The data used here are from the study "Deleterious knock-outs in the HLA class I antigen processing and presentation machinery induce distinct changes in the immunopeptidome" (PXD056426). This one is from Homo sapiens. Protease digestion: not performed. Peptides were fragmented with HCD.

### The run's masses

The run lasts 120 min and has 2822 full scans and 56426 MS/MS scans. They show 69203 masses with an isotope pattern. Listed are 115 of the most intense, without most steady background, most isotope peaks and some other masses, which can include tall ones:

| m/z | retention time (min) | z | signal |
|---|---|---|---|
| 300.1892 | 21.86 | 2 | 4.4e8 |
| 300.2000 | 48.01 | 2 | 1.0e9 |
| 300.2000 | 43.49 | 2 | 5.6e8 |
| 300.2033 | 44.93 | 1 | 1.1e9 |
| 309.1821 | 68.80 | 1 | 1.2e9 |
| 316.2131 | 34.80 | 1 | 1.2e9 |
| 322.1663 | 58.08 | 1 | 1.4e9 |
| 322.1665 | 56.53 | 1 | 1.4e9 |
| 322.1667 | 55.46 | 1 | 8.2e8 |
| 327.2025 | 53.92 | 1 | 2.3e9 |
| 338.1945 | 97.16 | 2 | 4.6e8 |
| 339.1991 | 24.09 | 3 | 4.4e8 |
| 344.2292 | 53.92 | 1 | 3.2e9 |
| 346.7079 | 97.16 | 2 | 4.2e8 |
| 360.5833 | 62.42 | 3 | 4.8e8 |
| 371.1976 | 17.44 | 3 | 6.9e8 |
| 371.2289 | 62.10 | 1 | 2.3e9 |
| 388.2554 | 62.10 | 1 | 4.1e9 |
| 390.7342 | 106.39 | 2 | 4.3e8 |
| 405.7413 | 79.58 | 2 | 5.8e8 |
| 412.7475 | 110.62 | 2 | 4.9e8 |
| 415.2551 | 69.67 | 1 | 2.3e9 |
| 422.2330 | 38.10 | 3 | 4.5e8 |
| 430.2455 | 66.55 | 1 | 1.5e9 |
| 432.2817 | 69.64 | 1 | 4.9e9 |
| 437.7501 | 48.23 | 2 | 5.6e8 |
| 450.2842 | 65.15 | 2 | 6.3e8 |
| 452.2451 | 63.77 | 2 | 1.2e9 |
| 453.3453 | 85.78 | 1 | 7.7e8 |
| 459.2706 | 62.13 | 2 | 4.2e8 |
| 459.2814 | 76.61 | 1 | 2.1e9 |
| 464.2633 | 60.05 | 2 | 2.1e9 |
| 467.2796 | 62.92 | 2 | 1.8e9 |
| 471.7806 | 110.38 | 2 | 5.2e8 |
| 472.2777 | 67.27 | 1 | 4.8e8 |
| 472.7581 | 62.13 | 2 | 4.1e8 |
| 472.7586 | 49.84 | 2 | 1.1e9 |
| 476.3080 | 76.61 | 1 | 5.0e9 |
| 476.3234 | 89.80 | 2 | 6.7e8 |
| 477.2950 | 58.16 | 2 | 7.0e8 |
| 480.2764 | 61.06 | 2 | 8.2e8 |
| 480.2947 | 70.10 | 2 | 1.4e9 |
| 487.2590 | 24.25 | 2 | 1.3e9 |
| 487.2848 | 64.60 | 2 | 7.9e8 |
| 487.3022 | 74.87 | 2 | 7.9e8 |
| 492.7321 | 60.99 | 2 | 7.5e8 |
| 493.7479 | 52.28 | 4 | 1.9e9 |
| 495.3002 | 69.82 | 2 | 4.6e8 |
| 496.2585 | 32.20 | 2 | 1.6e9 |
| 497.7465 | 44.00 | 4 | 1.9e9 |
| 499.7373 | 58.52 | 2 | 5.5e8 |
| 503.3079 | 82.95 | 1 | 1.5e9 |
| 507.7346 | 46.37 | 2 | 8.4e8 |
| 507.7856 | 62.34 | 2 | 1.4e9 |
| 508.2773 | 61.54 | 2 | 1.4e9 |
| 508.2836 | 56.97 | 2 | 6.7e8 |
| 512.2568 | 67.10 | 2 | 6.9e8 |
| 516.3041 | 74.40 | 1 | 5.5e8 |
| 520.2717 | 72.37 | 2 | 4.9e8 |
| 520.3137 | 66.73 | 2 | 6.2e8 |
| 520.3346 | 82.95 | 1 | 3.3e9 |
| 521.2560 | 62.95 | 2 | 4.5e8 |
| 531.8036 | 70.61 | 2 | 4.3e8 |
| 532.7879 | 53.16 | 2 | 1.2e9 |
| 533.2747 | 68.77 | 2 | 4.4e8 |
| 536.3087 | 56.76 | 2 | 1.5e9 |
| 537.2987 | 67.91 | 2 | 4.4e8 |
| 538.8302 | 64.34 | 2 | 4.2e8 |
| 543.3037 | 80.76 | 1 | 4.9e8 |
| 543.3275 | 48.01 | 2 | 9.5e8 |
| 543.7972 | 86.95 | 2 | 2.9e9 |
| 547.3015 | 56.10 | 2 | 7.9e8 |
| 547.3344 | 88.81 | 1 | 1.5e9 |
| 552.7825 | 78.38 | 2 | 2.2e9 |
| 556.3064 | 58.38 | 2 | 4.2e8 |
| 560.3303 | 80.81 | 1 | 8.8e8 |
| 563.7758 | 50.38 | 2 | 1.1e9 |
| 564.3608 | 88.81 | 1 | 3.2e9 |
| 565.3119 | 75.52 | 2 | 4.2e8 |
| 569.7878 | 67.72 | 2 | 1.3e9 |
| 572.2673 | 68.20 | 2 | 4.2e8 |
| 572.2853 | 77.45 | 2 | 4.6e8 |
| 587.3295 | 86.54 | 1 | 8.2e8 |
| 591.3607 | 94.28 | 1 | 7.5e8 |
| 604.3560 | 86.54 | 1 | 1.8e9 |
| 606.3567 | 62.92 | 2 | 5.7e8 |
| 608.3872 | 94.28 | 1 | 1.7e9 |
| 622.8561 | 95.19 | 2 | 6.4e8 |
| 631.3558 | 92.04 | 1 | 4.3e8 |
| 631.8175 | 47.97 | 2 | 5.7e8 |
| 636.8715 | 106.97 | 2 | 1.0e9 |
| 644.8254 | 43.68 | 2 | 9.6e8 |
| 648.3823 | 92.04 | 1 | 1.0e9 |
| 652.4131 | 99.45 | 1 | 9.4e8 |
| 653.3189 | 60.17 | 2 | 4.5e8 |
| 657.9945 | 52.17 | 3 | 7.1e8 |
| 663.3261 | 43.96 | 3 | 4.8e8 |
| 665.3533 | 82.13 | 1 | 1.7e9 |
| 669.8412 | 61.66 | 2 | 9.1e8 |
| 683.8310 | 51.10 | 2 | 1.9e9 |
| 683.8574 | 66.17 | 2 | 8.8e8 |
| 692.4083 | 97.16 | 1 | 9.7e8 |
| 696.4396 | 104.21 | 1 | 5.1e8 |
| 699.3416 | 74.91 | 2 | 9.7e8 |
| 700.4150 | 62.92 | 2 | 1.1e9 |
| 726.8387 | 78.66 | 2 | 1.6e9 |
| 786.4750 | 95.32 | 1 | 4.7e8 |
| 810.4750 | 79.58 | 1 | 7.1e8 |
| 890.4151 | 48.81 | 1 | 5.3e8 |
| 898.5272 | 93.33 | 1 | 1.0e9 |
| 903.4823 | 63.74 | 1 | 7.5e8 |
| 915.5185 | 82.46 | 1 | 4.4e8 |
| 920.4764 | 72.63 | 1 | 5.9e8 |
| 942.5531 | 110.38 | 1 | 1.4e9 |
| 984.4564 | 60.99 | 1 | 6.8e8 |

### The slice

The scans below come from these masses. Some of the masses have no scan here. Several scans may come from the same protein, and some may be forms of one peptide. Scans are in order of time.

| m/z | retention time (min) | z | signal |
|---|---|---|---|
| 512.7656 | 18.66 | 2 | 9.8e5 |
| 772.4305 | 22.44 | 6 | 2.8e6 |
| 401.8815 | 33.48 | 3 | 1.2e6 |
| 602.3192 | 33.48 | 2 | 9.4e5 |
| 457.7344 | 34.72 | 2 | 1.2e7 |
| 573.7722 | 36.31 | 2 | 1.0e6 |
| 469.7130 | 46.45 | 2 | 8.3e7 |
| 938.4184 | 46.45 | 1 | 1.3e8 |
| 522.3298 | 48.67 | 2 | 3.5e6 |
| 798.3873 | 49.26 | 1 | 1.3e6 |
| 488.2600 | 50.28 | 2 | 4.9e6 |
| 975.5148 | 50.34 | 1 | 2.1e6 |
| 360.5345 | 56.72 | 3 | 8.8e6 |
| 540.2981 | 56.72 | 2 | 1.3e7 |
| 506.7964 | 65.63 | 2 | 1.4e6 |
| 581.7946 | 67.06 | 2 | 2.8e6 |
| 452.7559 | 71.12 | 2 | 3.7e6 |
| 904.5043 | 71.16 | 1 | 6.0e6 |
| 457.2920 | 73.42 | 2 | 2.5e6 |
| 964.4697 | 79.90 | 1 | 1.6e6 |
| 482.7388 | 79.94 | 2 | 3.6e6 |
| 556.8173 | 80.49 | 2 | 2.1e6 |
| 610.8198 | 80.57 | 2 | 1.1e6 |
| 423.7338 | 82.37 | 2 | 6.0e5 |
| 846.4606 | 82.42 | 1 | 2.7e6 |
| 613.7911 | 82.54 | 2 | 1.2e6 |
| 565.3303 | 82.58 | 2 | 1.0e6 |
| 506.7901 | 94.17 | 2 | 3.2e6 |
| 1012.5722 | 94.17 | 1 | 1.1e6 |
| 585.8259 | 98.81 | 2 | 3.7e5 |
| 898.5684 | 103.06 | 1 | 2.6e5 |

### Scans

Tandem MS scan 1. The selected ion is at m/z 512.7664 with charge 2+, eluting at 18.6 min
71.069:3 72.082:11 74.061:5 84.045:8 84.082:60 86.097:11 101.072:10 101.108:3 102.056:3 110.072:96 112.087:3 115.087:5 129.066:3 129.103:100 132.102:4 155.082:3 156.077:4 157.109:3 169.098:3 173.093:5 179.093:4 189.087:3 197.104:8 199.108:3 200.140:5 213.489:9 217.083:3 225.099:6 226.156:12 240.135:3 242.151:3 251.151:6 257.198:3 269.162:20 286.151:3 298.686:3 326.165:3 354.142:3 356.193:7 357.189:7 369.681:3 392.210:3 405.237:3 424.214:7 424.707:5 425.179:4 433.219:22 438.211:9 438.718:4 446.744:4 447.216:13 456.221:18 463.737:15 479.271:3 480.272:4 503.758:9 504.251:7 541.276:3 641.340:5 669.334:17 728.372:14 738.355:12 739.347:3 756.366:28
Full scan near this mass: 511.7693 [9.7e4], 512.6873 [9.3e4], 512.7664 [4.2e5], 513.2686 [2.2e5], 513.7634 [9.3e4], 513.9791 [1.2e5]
Top candidate: REAPSQSHL
ID confidence: 0.99
Could also be: none
Annotated peaks: {"immonium E-18": 84.045, "immonium L/I": 86.097, "immonium Q": 101.072, "immonium E": 102.056, "immonium H": 110.072, "immonium R-17": 112.087, "y1": 132.102, "y2-18": 251.151, "y2": 269.162, "b2": 286.151, "b6-18^2": 326.165, "y3": 356.193, "b3": 357.189, "b7-18^2": 369.681, "b8-18^2": 438.211, "b8^2": 447.216, "p-18^2": 503.758, "p-17^2": 504.251, "b5": 541.276, "a6": 641.340, "b6": 669.334, "a7": 728.372, "b7-18": 738.355, "b7": 756.366}

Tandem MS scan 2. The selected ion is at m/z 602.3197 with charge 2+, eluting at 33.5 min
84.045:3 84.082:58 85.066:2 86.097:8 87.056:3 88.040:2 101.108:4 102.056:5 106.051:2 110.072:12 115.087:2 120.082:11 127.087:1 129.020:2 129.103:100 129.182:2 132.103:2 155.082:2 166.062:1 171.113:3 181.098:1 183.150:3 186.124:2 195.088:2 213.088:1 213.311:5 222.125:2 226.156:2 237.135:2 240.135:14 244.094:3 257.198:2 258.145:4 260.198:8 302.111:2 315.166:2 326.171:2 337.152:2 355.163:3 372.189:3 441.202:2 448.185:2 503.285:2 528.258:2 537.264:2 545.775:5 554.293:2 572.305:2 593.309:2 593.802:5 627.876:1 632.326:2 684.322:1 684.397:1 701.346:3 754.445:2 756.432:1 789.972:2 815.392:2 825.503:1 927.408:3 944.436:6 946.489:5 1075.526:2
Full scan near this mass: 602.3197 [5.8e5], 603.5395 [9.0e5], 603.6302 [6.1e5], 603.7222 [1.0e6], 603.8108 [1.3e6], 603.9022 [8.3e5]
Top candidate: KENSLENEKL
ID confidence: 0.99
Could also be: none
Annotated peaks: {"immonium E-18": 84.045, "immonium K-17": 84.082, "immonium L/I": 86.097, "immonium N": 87.056, "a1": 101.108, "immonium E": 102.056, "y1": 132.103, "b2-18": 240.135, "b2": 258.145, "y2": 260.198, "int(NSL)": 315.166, "b3-17": 355.163, "b3": 372.189, "y4": 503.285, "b9-17^2": 528.258, "b5-18": 554.293, "b5": 572.305, "p-18^2": 593.309, "p-17^2": 593.802, "y5": 632.326, "b6-17": 684.322, "b6": 701.346, "b7": 815.392, "b8-17": 927.408, "b8": 944.436, "y8": 946.489, "y9": 1075.526}

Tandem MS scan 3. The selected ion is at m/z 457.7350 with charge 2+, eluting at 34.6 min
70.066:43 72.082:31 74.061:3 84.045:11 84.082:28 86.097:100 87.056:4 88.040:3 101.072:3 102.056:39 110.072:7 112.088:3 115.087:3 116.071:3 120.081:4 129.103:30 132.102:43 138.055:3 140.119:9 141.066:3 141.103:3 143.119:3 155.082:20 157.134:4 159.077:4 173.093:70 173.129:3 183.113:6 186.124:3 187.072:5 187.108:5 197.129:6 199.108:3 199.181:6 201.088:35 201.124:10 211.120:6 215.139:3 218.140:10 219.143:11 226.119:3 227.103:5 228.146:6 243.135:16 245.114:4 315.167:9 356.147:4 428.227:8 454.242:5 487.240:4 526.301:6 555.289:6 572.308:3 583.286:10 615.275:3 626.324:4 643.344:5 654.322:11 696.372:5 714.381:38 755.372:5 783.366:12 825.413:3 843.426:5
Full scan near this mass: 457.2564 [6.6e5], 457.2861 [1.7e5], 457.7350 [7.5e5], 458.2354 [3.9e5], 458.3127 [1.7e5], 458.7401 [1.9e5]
Top candidate: AEARPEEL
ID confidence: 0.99
Could also be: none
Annotated peaks: {"immonium P": 70.066, "immonium E-18": 84.045, "immonium L/I": 86.097, "immonium E": 102.056, "immonium R-17": 112.088, "y1": 132.102, "a2": 173.093, "int(PE-28)": 199.108, "b2": 201.088, "int(PE)": 227.103, "int(AR)": 228.146, "y2-18": 243.135, "int(PEE)": 356.147, "b4": 428.227, "int(EARP)": 454.242, "y4": 487.240, "a6": 626.324, "y5": 643.344, "b6": 654.322, "y6-18": 696.372, "y6": 714.381, "a7": 755.372, "b7": 783.366, "y7-18": 825.413, "y7": 843.426}

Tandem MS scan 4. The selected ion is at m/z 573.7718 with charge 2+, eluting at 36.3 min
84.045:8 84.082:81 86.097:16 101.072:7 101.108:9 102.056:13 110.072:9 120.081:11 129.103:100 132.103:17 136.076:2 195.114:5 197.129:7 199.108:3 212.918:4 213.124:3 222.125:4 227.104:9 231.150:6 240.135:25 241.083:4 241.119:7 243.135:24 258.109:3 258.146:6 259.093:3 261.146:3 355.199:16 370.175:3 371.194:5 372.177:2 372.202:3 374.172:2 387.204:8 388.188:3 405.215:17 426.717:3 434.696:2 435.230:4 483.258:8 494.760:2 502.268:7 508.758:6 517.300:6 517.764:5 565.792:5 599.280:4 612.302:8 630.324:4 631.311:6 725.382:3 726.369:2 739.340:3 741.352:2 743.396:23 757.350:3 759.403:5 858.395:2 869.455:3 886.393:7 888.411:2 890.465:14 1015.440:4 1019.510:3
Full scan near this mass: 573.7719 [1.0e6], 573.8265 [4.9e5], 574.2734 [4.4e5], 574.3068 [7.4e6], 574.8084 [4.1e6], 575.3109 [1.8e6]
Top candidate: ELEFHTEEL
ID confidence: 0.98
Could also be: none
Annotated peaks: {"immonium E-18": 84.045, "immonium L/I": 86.097, "a1": 102.056, "immonium H": 110.072, "immonium F": 120.081, "y1": 132.103, "b2": 243.135, "y2": 261.146, "b6-18^2": 370.175, "b3": 372.177, "y6^2": 388.188, "b7-18^2": 434.696, "b6-18": 739.340, "b6": 757.350, "b7": 886.393, "b8": 1015.440}
Likely co-fragmented peptide: KEFPEKQEL (2+, m/z 574.31): b2 258.146, b3 405.215, b4 502.268, y4 517.300, b5 631.311, y6 743.396, b6 759.403, y7 890.465, y8 1019.510

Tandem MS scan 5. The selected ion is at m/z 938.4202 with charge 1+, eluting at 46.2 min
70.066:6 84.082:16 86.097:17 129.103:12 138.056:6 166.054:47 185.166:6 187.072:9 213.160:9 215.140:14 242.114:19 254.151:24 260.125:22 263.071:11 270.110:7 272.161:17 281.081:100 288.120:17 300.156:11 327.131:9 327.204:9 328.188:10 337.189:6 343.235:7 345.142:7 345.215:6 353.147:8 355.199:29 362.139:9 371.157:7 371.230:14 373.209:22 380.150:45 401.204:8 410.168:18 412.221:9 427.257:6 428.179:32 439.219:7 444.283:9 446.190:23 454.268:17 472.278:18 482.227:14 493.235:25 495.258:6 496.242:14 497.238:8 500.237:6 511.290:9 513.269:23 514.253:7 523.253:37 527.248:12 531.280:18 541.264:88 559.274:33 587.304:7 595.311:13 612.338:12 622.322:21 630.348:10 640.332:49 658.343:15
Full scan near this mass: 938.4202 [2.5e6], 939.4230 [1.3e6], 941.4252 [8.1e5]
Top candidate: GETGTLVDM[Oxidation]
ID confidence: 0.99
Could also be: none
Annotated peaks: {"immonium L/I": 86.097, "y1": 166.054, "int(LV-28)": 185.166, "b2": 187.072, "int(LV)": 213.160, "int(TL)": 215.140, "int(GTL-18)": 254.151, "a3": 260.125, "y2-18": 263.071, "int(GTL)": 272.161, "y2": 281.081, "b3": 288.120, "b4-18": 327.131, "int(LVD)": 328.188, "b4": 345.142, "y3-18": 362.139, "int(GTLV)": 371.230, "int(TGTL)": 373.209, "y3": 380.150, "b5-18": 428.179, "b5": 446.190, "y4": 493.235, "a6": 531.280, "b6-18": 541.264, "b6": 559.274, "y6-64": 587.304, "a7": 630.348, "b7-18": 640.332, "b7": 658.343}

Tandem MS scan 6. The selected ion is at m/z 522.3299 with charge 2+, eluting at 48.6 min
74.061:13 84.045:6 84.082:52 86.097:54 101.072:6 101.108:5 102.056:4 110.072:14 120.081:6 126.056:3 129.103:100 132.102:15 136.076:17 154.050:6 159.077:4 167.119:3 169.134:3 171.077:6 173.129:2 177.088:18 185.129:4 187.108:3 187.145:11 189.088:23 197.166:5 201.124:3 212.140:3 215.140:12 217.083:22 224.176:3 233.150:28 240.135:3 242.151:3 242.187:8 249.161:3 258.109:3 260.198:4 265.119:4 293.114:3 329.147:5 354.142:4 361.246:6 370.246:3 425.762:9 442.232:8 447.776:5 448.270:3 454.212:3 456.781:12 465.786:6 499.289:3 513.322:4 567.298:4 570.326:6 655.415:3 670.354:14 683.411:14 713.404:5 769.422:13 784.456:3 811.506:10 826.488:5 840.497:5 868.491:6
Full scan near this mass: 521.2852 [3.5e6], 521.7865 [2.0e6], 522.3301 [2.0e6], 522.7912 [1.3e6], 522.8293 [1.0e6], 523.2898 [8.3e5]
Top candidate: KLQEALKTI
ID confidence: 0.99
Could also be: none
Annotated peaks: {"immonium T": 74.061, "immonium E-18": 84.045, "immonium K-17": 84.082, "immonium L/I": 86.097, "immonium Q": 101.072, "a1": 101.108, "immonium E": 102.056, "y1": 132.102, "y2-18": 215.140, "b2-18": 224.176, "y2": 233.150, "b2": 242.187, "int(QEA)": 329.147, "y3": 361.246, "b3": 370.246, "int(LQEA)": 442.232, "b8-18^2": 447.776, "b8-17^2": 448.270, "b8^2": 456.781, "b4": 499.289, "p-18^2": 513.322, "b5": 570.326, "a6": 655.415, "b6": 683.411, "y7-18": 784.456, "b7": 811.506}

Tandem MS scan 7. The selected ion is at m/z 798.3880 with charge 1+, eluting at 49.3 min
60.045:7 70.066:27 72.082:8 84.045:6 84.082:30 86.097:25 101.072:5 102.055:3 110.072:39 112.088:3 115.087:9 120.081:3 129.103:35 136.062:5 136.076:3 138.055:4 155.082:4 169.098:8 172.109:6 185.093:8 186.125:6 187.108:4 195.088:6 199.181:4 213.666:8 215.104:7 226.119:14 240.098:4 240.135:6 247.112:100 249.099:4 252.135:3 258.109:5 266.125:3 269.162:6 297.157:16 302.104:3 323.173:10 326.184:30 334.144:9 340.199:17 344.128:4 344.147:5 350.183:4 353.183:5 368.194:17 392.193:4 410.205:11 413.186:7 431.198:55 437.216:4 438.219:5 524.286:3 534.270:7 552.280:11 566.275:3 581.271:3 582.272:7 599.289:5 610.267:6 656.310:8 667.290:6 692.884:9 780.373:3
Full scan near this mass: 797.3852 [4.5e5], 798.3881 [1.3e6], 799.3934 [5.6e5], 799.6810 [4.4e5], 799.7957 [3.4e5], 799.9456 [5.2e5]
Top candidate: AAGPAPSPM
ID confidence: 0.99
Could also be: none
Annotated peaks: {"immonium S": 60.045, "immonium P": 70.066, "a2": 115.087, "int(GP)": 155.082, "int(PA)": 169.098, "a3": 172.109, "int(PS)": 185.093, "int(AGP)": 226.119, "y2": 247.112, "a4": 269.162, "b4": 297.157, "int(GPAP)": 323.173, "y3": 334.144, "a5": 340.199, "b5-18": 350.183, "int(PAPS)": 353.183, "b5": 368.194, "y4-18": 413.186, "y4": 431.198, "a7": 524.286, "b7-18": 534.270, "b7": 552.280, "y6": 599.289, "y7": 656.310, "p-18": 780.373}

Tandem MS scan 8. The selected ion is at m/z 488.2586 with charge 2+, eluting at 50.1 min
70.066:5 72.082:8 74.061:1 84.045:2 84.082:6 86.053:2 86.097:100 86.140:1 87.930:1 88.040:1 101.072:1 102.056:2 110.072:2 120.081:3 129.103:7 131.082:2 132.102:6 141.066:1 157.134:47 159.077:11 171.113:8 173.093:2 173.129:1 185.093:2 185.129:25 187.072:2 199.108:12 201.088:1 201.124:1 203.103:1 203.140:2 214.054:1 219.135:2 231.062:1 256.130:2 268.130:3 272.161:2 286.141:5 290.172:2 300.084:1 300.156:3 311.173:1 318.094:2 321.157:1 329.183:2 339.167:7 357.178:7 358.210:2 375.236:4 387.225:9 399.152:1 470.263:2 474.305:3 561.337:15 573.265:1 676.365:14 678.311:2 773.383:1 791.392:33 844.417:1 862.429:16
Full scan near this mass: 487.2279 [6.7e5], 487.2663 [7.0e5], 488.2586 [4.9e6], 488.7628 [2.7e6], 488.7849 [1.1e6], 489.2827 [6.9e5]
Top candidate: LADDSVRSL
ID confidence: 0.90
Could also be: none
Annotated peaks: {"immonium V": 72.082, "immonium L/I": 86.097, "immonium D": 88.040, "y1": 132.102, "a2": 157.134, "int(AD-28)": 159.077, "b2": 185.129, "int(AD)": 187.072, "y2-18": 201.124, "y2": 219.135, "int(DD)": 231.062, "a3": 272.161, "int(DDS-18)": 300.084, "b3": 300.156, "int(DDS)": 318.094, "y3-17": 358.210, "y3": 375.236, "y4": 474.305, "y5": 561.337, "y6": 676.365, "y7-18": 773.383, "y7": 791.392, "b8": 844.417, "y8": 862.429}

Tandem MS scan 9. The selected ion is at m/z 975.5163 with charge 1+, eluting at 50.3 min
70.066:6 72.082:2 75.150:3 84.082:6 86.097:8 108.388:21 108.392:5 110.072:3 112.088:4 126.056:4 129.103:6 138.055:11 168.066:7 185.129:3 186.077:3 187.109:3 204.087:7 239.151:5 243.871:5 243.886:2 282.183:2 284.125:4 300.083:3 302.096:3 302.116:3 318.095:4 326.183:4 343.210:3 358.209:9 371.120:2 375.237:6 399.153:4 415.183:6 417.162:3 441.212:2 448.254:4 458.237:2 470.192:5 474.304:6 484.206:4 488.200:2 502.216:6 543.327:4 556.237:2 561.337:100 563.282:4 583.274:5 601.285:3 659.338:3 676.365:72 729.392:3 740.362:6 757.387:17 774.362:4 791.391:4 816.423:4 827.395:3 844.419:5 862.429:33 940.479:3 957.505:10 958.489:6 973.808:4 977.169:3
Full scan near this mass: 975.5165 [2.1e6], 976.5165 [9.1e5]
Same neutral mass as scan 8, at another charge and at about the same time. Recurring here: scan 8's b2, b8, y3, y4, y5, y6, y7 and y8.
Top candidate: LADDSVRSL
ID confidence: 0.99
Could also be: none
Annotated peaks: {"immonium V": 72.082, "immonium L/I": 86.097, "immonium R-17": 112.088, "b2": 185.129, "int(SV)": 187.109, "int(DDS-18)": 300.083, "int(DDS)": 318.095, "int(SVR)": 343.210, "y3": 375.237, "b4": 415.183, "int(DDSV)": 417.162, "int(DSVR)": 458.237, "y4": 474.304, "b5-18": 484.206, "b5": 502.216, "y5-18": 543.327, "y5": 561.337, "b6-18": 583.274, "b6": 601.285, "y6-17": 659.338, "y6": 676.365, "a7": 729.392, "b7-17": 740.362, "b7": 757.387, "y7-17": 774.362, "y7": 791.391, "a8": 816.423, "b8-17": 827.395, "b8": 844.419, "y8": 862.429, "p-18": 957.505, "p-17": 958.489}

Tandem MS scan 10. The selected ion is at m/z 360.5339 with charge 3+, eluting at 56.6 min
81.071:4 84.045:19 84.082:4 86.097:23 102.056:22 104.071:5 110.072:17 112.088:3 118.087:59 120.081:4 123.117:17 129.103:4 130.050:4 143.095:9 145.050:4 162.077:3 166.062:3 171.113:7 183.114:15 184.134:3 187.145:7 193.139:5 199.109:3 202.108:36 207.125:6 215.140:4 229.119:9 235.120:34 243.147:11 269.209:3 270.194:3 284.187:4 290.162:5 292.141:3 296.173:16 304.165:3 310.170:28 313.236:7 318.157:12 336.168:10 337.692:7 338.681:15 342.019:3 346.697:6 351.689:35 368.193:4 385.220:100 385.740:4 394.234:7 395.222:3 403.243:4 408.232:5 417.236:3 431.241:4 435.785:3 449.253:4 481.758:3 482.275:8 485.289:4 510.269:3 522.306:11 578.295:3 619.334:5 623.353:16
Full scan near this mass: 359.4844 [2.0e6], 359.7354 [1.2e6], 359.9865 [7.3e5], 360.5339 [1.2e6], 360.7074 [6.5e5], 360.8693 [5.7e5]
Top candidate: RLDPHTLEV
ID confidence: 0.99
Could also be: none
Annotated peaks: {"immonium E-18": 84.045, "immonium L/I": 86.097, "immonium E": 102.056, "immonium H": 110.072, "immonium R-17": 112.088, "y1": 118.087, "int(TL-28)": 187.145, "int(PH-28)": 207.125, "int(TL)": 215.140, "y2-18": 229.119, "int(PH)": 235.120, "b2": 270.194, "b5^2": 310.170, "int(PHT-18)": 318.157, "int(PHT)": 336.168, "b6-18^2": 351.689, "b3-17": 368.193, "b3": 385.220, "b7-18^2": 408.232, "b7^2": 417.236, "int(PHTL)": 449.253, "b8^2": 481.758, "b4": 482.275, "int(PHTLE)": 578.295, "b5": 619.334}

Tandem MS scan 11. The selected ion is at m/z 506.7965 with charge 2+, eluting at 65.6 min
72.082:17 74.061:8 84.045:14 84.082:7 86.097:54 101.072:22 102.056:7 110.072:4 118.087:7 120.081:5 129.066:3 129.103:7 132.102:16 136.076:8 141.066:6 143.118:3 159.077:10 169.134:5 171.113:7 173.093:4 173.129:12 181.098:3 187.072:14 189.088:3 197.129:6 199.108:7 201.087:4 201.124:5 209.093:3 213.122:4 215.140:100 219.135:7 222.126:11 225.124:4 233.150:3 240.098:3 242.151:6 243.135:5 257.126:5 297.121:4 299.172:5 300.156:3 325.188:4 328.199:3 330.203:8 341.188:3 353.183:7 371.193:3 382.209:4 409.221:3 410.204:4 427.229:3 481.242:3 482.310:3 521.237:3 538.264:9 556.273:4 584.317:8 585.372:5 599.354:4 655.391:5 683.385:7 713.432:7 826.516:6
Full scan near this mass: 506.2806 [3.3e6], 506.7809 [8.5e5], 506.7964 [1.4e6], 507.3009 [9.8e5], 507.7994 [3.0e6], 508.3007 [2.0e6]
Top candidate: GELQRVPTL
ID confidence: 0.99
Could also be: none
Annotated peaks: {"immonium V": 72.082, "immonium T": 74.061, "immonium E-18": 84.045, "immonium L/I": 86.097, "immonium Q": 101.072, "immonium E": 102.056, "y1": 132.102, "a2": 159.077, "int(VP-28)": 169.134, "int(PT-28)": 171.113, "int(PT-18)": 181.098, "b2": 187.072, "int(VP)": 197.129, "int(PT)": 199.108, "y2-18": 215.140, "int(EL-18)": 225.124, "y2": 233.150, "int(LQ)": 242.151, "int(EL)": 243.135, "b3": 300.156, "y3": 330.203, "int(ELQ-18)": 353.183, "int(ELQ)": 371.193, "b7-17^2": 382.209, "b4-18": 410.204, "b5": 584.317, "y5": 585.372, "a6": 655.391, "b6": 683.385, "y6": 713.432, "y7": 826.516}

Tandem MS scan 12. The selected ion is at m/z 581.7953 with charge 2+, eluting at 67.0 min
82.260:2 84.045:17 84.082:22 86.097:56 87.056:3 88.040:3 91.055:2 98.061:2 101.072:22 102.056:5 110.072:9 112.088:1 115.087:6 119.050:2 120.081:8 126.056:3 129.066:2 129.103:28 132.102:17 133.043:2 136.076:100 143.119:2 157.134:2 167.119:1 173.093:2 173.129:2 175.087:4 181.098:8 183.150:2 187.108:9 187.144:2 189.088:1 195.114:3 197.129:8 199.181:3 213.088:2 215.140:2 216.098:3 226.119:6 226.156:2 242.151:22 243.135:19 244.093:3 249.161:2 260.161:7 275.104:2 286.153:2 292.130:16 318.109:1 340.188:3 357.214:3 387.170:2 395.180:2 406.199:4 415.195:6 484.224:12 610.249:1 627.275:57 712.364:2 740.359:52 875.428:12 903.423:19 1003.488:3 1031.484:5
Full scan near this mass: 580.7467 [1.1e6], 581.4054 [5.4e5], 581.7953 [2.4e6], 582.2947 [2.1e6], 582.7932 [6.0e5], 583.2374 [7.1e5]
Top candidate: REEPDIYQI
ID confidence: 0.99
Could also be: none
Annotated peaks: {"immonium E-18": 84.045, "immonium L/I": 86.097, "immonium D": 88.040, "immonium Q": 101.072, "immonium E": 102.056, "immonium R-17": 112.088, "y1": 132.102, "immonium Y": 136.076, "int(PD)": 213.088, "y2-18": 242.151, "y2-17": 243.135, "y2": 260.161, "b2": 286.153, "int(YQ)": 292.130, "y3-17": 406.199, "b3": 415.195, "b5-17": 610.249, "b5": 627.275, "a6": 712.364, "b6": 740.359, "a7": 875.428, "b7": 903.423, "a8": 1003.488, "b8": 1031.484}

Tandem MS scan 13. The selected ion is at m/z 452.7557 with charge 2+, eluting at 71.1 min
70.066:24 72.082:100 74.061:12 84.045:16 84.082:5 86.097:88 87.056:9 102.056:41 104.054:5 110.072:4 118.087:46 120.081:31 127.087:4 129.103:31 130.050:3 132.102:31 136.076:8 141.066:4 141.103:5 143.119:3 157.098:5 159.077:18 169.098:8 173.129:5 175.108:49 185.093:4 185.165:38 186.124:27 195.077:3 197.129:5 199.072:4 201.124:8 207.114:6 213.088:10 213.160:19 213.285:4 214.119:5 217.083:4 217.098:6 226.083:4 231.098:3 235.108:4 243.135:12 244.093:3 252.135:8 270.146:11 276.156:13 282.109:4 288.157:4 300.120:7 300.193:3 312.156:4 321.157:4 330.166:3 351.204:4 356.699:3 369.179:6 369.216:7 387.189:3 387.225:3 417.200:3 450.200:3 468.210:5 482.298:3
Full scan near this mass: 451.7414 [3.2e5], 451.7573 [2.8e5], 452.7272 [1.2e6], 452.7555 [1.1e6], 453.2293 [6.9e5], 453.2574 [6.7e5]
Top candidate: VLSSIETGV
ID confidence: 0.99
Could also be: none
Annotated peaks: {"immonium V": 72.082, "immonium T": 74.061, "immonium E-18": 84.045, "immonium L/I": 86.097, "immonium E": 102.056, "y1": 118.087, "int(TG-18)": 141.066, "y2-18": 157.098, "int(TG)": 159.077, "int(LS-28)": 173.129, "y2": 175.108, "a2": 185.165, "int(LS)": 201.124, "int(ET-18)": 213.088, "b2": 213.160, "int(ET)": 231.098, "int(IE)": 243.135, "int(LSS-18)": 270.146, "y3": 276.156, "int(LSS)": 288.157, "b3": 300.193, "int(SIE-18)": 312.156, "int(SIE)": 330.166, "b4-18": 369.216, "y4-18": 387.189, "b4": 387.225, "int(SSIE)": 417.200, "b5-18": 482.298}

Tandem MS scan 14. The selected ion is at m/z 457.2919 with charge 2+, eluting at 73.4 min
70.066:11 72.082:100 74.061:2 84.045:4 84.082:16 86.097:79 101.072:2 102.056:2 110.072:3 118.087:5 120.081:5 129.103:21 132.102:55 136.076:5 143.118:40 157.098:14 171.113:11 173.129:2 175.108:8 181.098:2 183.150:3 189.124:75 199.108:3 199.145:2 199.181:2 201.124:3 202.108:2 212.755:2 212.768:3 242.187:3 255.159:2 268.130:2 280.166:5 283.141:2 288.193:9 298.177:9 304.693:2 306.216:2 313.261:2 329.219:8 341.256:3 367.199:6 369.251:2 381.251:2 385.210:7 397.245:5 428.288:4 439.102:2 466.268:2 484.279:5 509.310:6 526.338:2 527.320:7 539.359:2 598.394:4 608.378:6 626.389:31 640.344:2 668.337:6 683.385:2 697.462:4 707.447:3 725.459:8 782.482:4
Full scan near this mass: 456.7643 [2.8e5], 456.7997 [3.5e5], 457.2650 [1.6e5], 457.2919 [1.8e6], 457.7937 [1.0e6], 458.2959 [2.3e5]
Top candidate: KLSPTVVGL
ID confidence: 0.99
Could also be: none
Annotated peaks: {"immonium P": 70.066, "immonium V": 72.082, "immonium T": 74.061, "immonium K-17": 84.082, "immonium L/I": 86.097, "int(VG-28)": 129.103, "y1": 132.102, "int(VG)": 157.098, "y2-18": 171.113, "int(LS-28)": 173.129, "int(PT-18)": 181.098, "y2": 189.124, "int(PT)": 199.108, "int(VV)": 199.145, "int(LS)": 201.124, "b2": 242.187, "b5-18^2": 255.159, "int(LSP-18)": 280.166, "y3": 288.193, "int(LSP)": 298.177, "b6-18^2": 304.693, "b3": 329.219, "y4-18": 369.251, "int(SPTV)": 385.210, "int(PTVV)": 397.245, "b5-18": 509.310, "b5": 527.320, "a6": 598.394, "b6-18": 608.378, "b6": 626.389, "a7": 697.462, "b7-18": 707.447, "b7": 725.459, "b8": 782.482}

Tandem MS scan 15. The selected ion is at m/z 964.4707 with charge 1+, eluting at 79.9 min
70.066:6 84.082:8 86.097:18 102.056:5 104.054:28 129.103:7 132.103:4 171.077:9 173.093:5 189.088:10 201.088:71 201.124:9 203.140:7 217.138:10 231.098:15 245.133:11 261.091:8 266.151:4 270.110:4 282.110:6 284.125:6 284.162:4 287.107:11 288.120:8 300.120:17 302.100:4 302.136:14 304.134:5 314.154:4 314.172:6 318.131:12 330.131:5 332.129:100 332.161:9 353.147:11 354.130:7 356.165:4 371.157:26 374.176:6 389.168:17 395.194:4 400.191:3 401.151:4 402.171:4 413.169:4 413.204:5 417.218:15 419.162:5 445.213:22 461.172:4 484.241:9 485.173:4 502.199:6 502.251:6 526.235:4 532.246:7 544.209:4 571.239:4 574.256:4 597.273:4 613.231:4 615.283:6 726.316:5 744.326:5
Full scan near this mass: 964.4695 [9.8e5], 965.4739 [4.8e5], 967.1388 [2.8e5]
Top candidate: AEMLSTEAL
ID confidence: 0.99
Could also be: none
Annotated peaks: {"immonium L/I": 86.097, "immonium E": 102.056, "immonium M": 104.054, "y1": 132.103, "int(ST-18)": 171.077, "a2": 173.093, "int(ST)": 189.088, "b2": 201.088, "int(LS)": 201.124, "y2": 203.140, "int(ML-28)": 217.138, "int(TE)": 231.098, "int(ML)": 245.133, "int(EM)": 261.091, "int(TEA-18)": 284.125, "int(STE-18)": 300.120, "int(TEA)": 302.136, "a3": 304.134, "y3-18": 314.172, "int(STE)": 318.131, "b3": 332.129, "int(EML-18)": 356.165, "int(EML)": 374.176, "int(STEA)": 389.168, "a4": 417.218, "b4": 445.213, "y5-18": 502.251, "b5": 532.246, "b6-18": 615.283, "b7-18": 744.326}

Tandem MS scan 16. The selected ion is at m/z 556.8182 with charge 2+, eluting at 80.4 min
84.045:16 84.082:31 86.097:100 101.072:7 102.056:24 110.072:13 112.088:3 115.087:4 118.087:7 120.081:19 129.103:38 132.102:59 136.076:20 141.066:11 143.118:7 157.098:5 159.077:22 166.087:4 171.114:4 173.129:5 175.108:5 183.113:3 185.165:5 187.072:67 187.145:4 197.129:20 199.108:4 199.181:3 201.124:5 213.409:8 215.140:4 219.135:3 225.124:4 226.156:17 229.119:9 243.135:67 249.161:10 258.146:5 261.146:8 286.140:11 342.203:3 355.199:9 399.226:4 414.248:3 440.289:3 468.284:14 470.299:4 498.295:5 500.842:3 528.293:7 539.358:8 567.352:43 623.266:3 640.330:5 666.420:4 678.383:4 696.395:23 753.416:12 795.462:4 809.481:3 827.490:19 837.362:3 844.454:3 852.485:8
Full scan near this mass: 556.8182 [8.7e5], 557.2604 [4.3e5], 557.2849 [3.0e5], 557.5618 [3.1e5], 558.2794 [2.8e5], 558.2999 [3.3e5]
Top candidate: GEVPKELVEL
ID confidence: 0.99
Could also be: none
Annotated peaks: {"immonium E-18": 84.045, "immonium K-17": 84.082, "immonium L/I": 86.097, "immonium E": 102.056, "y1": 132.102, "a2": 159.077, "b2": 187.072, "int(VP)": 197.129, "int(EV-28)": 201.124, "int(PK)": 226.156, "int(EV)": 229.119, "y2-18": 243.135, "a3": 258.146, "y2": 261.146, "b3": 286.140, "y3-18": 342.203, "int(PKE)": 355.199, "y7^2": 414.248, "int(PKEL)": 468.284, "int(KELV)": 470.299, "int(PKELV)": 567.352, "b6": 640.330, "int(PKELVE)": 696.395, "b7": 753.416, "y7-18": 809.481, "y7": 827.490, "b8": 852.485}

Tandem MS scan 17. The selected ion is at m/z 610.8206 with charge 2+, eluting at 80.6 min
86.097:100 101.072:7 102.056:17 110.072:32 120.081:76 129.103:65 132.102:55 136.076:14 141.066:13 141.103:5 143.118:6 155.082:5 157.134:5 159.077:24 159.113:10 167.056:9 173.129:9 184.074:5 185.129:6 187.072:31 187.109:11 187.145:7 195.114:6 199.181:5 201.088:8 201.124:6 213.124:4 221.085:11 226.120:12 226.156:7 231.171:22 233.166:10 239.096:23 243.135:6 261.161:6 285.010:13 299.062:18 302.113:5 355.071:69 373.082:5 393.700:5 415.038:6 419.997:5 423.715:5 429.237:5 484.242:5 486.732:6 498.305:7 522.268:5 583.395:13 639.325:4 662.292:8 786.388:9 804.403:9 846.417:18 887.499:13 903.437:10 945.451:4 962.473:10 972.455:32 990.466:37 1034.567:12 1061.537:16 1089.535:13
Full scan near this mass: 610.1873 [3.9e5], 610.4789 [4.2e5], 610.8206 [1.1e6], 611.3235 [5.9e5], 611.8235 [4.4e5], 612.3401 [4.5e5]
Top candidate: GEFGDRLAGSVL
ID confidence: 0.99
Could also be: none
Annotated peaks: {"immonium L/I": 86.097, "immonium E": 102.056, "immonium F": 120.081, "y1": 132.102, "int(LA-28)": 157.134, "a2": 159.077, "int(SV-28)": 159.113, "int(LA)": 185.129, "b2": 187.072, "int(SV)": 187.109, "y2": 231.171, "b8^2": 423.715, "b10-18^2": 486.732, "b6": 662.292, "b8": 846.417, "y9": 887.499, "b9": 903.437, "a10": 962.473, "b10-18": 972.455, "b10": 990.466, "y10": 1034.567, "a11": 1061.537, "b11": 1089.535}

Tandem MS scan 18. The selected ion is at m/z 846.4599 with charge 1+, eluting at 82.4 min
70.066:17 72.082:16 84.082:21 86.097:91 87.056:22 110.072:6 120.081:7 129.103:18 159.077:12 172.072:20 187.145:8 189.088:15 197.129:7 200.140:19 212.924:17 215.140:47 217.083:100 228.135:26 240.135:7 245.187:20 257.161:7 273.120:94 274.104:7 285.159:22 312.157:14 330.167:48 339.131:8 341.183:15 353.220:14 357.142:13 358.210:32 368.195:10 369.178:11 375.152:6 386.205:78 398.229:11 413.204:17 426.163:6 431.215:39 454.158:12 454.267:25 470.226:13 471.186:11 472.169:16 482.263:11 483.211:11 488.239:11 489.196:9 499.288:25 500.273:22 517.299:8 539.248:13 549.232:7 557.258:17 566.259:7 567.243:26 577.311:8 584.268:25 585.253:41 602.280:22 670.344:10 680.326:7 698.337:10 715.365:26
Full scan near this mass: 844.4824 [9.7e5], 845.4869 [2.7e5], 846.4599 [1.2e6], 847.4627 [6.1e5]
Top candidate: SEITGNLL
ID confidence: 0.99
Could also be: none
Annotated peaks: {"immonium L/I": 86.097, "immonium N": 87.056, "a2": 189.088, "b2": 217.083, "y2": 245.187, "int(TGN)": 273.120, "int(GNL)": 285.159, "b3": 330.167, "int(ITGN)": 386.205, "b4-18": 413.204, "b4": 431.215, "b5-18": 470.226, "b5": 488.239, "y5-18": 499.288, "y5-17": 500.273, "y5": 517.299, "b6-18": 584.268, "b6-17": 585.253, "b6": 602.280, "b7-17": 698.337, "b7": 715.365}

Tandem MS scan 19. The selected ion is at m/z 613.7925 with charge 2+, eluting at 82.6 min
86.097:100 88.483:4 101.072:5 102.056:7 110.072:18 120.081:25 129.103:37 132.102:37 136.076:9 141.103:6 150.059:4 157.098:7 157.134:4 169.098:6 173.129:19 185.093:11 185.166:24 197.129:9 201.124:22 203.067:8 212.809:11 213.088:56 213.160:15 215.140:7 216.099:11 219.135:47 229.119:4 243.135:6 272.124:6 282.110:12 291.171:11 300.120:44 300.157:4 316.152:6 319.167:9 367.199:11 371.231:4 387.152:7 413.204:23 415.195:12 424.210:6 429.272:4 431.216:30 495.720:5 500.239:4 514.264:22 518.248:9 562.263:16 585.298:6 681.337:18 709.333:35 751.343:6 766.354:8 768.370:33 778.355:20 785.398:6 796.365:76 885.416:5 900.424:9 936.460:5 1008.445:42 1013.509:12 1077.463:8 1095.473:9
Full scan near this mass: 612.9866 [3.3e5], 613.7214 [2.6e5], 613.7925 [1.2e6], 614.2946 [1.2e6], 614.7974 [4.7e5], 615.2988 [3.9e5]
Top candidate: REEFFSPDSL
ID confidence: 0.99
Could also be: none
Annotated peaks: {"immonium L/I": 86.097, "immonium E": 102.056, "immonium F": 120.081, "y1": 132.102, "int(SP-28)": 157.098, "int(SP)": 185.093, "y2-18": 201.124, "int(DS)": 203.067, "int(PD)": 213.088, "y2": 219.135, "int(SPD-18)": 282.110, "int(SPD)": 300.120, "y3-18": 316.152, "int(SPDS)": 387.152, "y4-18": 413.204, "b3": 415.195, "y4": 431.216, "b8-18^2": 495.720, "y5-18": 500.239, "y5": 518.248, "b4": 562.263, "a5": 681.337, "b5": 709.333, "a6": 768.370, "b6-18": 778.355, "b6": 796.365, "b8": 1008.445, "b9-18": 1077.463, "b9": 1095.473}

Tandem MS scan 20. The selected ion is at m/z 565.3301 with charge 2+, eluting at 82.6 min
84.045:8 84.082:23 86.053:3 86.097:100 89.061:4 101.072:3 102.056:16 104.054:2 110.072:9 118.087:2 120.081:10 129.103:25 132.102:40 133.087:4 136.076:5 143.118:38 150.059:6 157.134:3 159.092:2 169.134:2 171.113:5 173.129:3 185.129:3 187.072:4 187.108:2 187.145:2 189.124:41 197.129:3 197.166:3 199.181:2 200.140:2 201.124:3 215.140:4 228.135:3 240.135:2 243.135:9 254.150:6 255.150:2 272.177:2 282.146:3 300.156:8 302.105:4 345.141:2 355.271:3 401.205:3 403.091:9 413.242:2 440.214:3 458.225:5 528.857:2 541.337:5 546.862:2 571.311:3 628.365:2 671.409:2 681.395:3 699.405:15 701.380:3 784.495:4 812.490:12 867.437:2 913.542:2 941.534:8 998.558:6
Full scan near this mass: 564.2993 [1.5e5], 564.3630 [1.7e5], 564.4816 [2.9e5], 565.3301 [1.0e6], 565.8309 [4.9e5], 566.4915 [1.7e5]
Top candidate: KLLGESALEGI
ID confidence: 0.99
Could also be: none
Annotated peaks: {"immonium E-18": 84.045, "immonium K-17": 84.082, "immonium L/I": 86.097, "immonium E": 102.056, "y1": 132.102, "int(AL-28)": 157.134, "y2-18": 171.113, "int(AL)": 185.129, "int(GE)": 187.072, "y2": 189.124, "int(LE-28)": 215.140, "int(LE)": 243.135, "y3-18": 300.156, "int(GESA)": 345.141, "b3": 355.271, "int(ESAL)": 401.205, "y4-18": 413.242, "b5": 541.337, "y6-18": 571.311, "b6": 628.365, "a7": 671.409, "b7-18": 681.395, "b7": 699.405, "a8": 784.495, "b8": 812.490, "a9": 913.542, "b9": 941.534, "b10": 998.558}

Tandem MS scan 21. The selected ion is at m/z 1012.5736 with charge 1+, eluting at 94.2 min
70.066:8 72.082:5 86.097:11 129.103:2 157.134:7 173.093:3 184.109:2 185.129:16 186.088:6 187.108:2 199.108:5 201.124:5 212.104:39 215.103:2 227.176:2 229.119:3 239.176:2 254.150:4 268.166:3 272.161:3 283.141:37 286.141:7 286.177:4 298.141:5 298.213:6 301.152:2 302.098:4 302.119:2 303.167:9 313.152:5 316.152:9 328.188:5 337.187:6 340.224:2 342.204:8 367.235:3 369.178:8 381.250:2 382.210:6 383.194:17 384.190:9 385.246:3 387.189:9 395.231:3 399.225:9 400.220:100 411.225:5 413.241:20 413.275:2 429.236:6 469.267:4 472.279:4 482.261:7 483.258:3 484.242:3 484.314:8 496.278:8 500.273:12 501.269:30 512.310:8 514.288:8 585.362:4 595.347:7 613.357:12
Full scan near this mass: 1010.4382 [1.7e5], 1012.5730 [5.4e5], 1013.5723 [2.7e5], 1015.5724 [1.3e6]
Top candidate: ALLDVTPNAV
ID confidence: 0.99
Could also be: none
Annotated peaks: {"immonium P": 70.066, "immonium V": 72.082, "immonium L/I": 86.097, "a2": 157.134, "int(PN-28)": 184.109, "b2": 185.129, "int(NA)": 186.088, "int(DV-28)": 187.108, "int(TP)": 199.108, "int(VT)": 201.124, "int(PN)": 212.104, "int(DV)": 215.103, "int(LL)": 227.176, "int(LD)": 229.119, "int(PNA)": 283.141, "int(DVT-18)": 298.141, "b3": 298.213, "y3": 303.167, "int(TPN)": 313.152, "int(DVT)": 316.152, "int(LDV)": 328.188, "int(LLD)": 342.204, "y4-18": 382.210, "int(TPNA)": 384.190, "a4": 385.246, "y4": 400.220, "b4": 413.241, "int(LDVT)": 429.236, "y5-18": 483.258, "y5-17": 484.242, "a5": 484.314, "y5": 501.269, "b5": 512.310, "a6": 585.362, "b6-18": 595.347, "b6": 613.357}

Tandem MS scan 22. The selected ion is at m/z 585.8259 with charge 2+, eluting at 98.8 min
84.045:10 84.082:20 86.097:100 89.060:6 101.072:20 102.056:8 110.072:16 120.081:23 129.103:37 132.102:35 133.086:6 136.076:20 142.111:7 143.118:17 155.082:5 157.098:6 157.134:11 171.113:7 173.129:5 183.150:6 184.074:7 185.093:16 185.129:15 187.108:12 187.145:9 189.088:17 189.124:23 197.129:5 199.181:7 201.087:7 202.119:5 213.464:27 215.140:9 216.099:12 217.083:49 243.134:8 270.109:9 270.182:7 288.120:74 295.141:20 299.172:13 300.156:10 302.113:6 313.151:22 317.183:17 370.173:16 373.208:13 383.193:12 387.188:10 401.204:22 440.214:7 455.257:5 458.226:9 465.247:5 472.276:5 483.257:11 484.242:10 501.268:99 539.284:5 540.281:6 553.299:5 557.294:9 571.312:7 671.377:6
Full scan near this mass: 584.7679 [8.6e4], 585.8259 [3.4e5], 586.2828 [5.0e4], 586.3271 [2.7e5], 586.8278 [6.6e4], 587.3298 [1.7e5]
Top candidate: SEALVGLPSQGL
ID confidence: 0.99
Could also be: none
Annotated peaks: {"immonium E-18": 84.045, "immonium L/I": 86.097, "immonium Q": 101.072, "immonium E": 102.056, "int(VG-28)": 129.103, "y1": 132.102, "int(VG)": 157.098, "int(AL-28)": 157.134, "y2-18": 171.113, "int(PS)": 185.093, "int(AL)": 185.129, "a2": 189.088, "y2": 189.124, "int(EA)": 201.087, "int(SQ)": 216.099, "b2": 217.083, "b3-18": 270.109, "int(LVG)": 270.182, "b3": 288.120, "int(PSQ-18)": 295.141, "y3-18": 299.172, "y3-17": 300.156, "int(PSQ)": 313.151, "y3": 317.183, "int(PSQG)": 370.173, "a4": 373.208, "b4-18": 383.193, "y4-17": 387.188, "b4": 401.204, "y5-18": 483.257, "y5-17": 484.242, "y5": 501.268, "b6-18": 539.284, "b6": 557.294, "y7": 671.377}

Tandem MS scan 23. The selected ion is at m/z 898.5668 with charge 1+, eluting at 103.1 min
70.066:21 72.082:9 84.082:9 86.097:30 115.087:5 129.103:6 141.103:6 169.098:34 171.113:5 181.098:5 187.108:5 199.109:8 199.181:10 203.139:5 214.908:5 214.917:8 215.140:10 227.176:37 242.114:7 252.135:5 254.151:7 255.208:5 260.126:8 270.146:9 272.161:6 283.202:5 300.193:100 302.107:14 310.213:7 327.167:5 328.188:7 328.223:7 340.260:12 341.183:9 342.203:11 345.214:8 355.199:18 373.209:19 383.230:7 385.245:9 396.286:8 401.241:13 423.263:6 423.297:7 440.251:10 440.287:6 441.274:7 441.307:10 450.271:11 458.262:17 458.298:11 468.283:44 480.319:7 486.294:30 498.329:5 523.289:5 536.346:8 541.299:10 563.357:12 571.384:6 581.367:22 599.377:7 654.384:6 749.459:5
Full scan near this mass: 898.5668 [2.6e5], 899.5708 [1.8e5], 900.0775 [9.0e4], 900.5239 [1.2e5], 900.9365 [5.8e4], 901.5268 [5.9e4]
Top candidate: ILLTGTPAL
ID confidence: 0.99
Could also be: none
Annotated peaks: {"immonium P": 70.066, "immonium L/I": 86.097, "int(PA-28)": 141.103, "int(PA)": 169.098, "int(TP-28)": 171.113, "int(TP-18)": 181.098, "int(TP)": 199.109, "a2": 199.181, "y2": 203.139, "int(LT)": 215.140, "b2": 227.176, "int(TGT-18)": 242.114, "int(TPA-18)": 252.135, "int(LTG-18)": 254.151, "int(TGT)": 260.126, "int(TPA)": 270.146, "int(LTG)": 272.161, "y3": 300.193, "int(LLT-18)": 310.213, "int(GTPA)": 327.167, "int(LLT)": 328.223, "b3": 340.260, "int(LTGT)": 373.209, "y4-18": 383.230, "int(LLTG)": 385.245, "y4": 401.241, "b4-18": 423.297, "y5-18": 440.251, "b4": 441.307, "y5": 458.262, "b5-18": 480.319, "b5": 498.329, "y6-18": 541.299, "a6": 571.384, "b6-18": 581.367, "b6": 599.377, "y7-18": 654.384, "b8-18": 749.459}

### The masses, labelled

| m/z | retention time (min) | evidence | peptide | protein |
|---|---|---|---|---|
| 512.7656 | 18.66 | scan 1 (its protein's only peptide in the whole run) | REAPSQSHL | PSD3 (rests on one peptide) |
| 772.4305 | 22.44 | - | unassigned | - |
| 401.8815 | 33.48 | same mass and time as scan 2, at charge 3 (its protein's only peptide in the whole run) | KENSLENEKL | GLMN (rests on one peptide) |
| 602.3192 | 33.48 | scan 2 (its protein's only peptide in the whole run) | KENSLENEKL | GLMN (rests on one peptide) |
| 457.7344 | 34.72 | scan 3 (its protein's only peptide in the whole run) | AEARPEEL | FASTK (rests on one peptide) |
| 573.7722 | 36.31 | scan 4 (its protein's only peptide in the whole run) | ELEFHTEEL | PMFBP1 (rests on one peptide) |
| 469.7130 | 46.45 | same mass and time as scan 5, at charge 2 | GETGTLVDM[Oxidation] | CCT3 |
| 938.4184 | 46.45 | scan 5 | GETGTLVDM[Oxidation] | CCT3 |
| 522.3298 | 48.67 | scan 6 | KLQEALKTI | PRR11 |
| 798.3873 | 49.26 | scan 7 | AAGPAPSPM | CDC20 |
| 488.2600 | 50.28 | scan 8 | LADDSVRSL | PREPL |
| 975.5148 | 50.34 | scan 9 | LADDSVRSL | PREPL |
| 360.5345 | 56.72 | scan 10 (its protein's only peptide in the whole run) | RLDPHTLEV | OLFM2 (rests on one peptide) |
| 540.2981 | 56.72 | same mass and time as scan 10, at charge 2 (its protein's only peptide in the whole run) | RLDPHTLEV | OLFM2 (rests on one peptide) |
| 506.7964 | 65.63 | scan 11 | GELQRVPTL | RPAP1 |
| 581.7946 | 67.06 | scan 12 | REEPDIYQI | TJP1 |
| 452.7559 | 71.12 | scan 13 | VLSSIETGV | TJP1 |
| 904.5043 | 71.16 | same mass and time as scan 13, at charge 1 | VLSSIETGV | TJP1 |
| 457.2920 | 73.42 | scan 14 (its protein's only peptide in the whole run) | KLSPTVVGL | AXIN2 (rests on one peptide) |
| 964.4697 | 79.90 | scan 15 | AEMLSTEAL | RPAP1 |
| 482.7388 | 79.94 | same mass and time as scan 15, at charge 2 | AEMLSTEAL | RPAP1 |
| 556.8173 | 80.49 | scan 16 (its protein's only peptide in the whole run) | GEVPKELVEL | RSF1 (rests on one peptide) |
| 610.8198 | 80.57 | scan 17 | GEFGDRLAGSVL | RPAP1 |
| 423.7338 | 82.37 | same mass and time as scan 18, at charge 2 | SEITGNLL | DCLRE1A |
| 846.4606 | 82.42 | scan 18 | SEITGNLL | DCLRE1A |
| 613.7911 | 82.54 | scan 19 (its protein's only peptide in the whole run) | REEFFSPDSL | ZBTB5 (rests on one peptide) |
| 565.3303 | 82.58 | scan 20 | KLLGESALEGI | DCLRE1A |
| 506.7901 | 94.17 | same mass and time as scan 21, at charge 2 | ALLDVTPNAV | TJP1 |
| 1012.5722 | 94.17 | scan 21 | ALLDVTPNAV | TJP1 |
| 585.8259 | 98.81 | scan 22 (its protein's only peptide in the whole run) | SEALVGLPSQGL | SLC38A5 (rests on one peptide) |
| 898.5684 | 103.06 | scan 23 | ILLTGTPAL | ZRANB3 |

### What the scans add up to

- Scans 11, 15 and 17: 3 peptides of RNA polymerase II-associated protein 1 (RPAP1, Q9BWH6). These scans cover residues 424-435, 667-675 and 1079-1087 of its 1393 residues.
- Scans 12, 13 and 21: 3 peptides of Tight junction protein 1 (TJP1, Q07157). These scans cover residues 663-671, 704-713 and 1646-1654 of its 1748 residues.
- Scans 18 and 20: 2 peptides of DNA cross-link repair 1A protein (DCLRE1A, Q6PJP8). These scans cover residues 573-583 and 752-759 of its 1040 residues.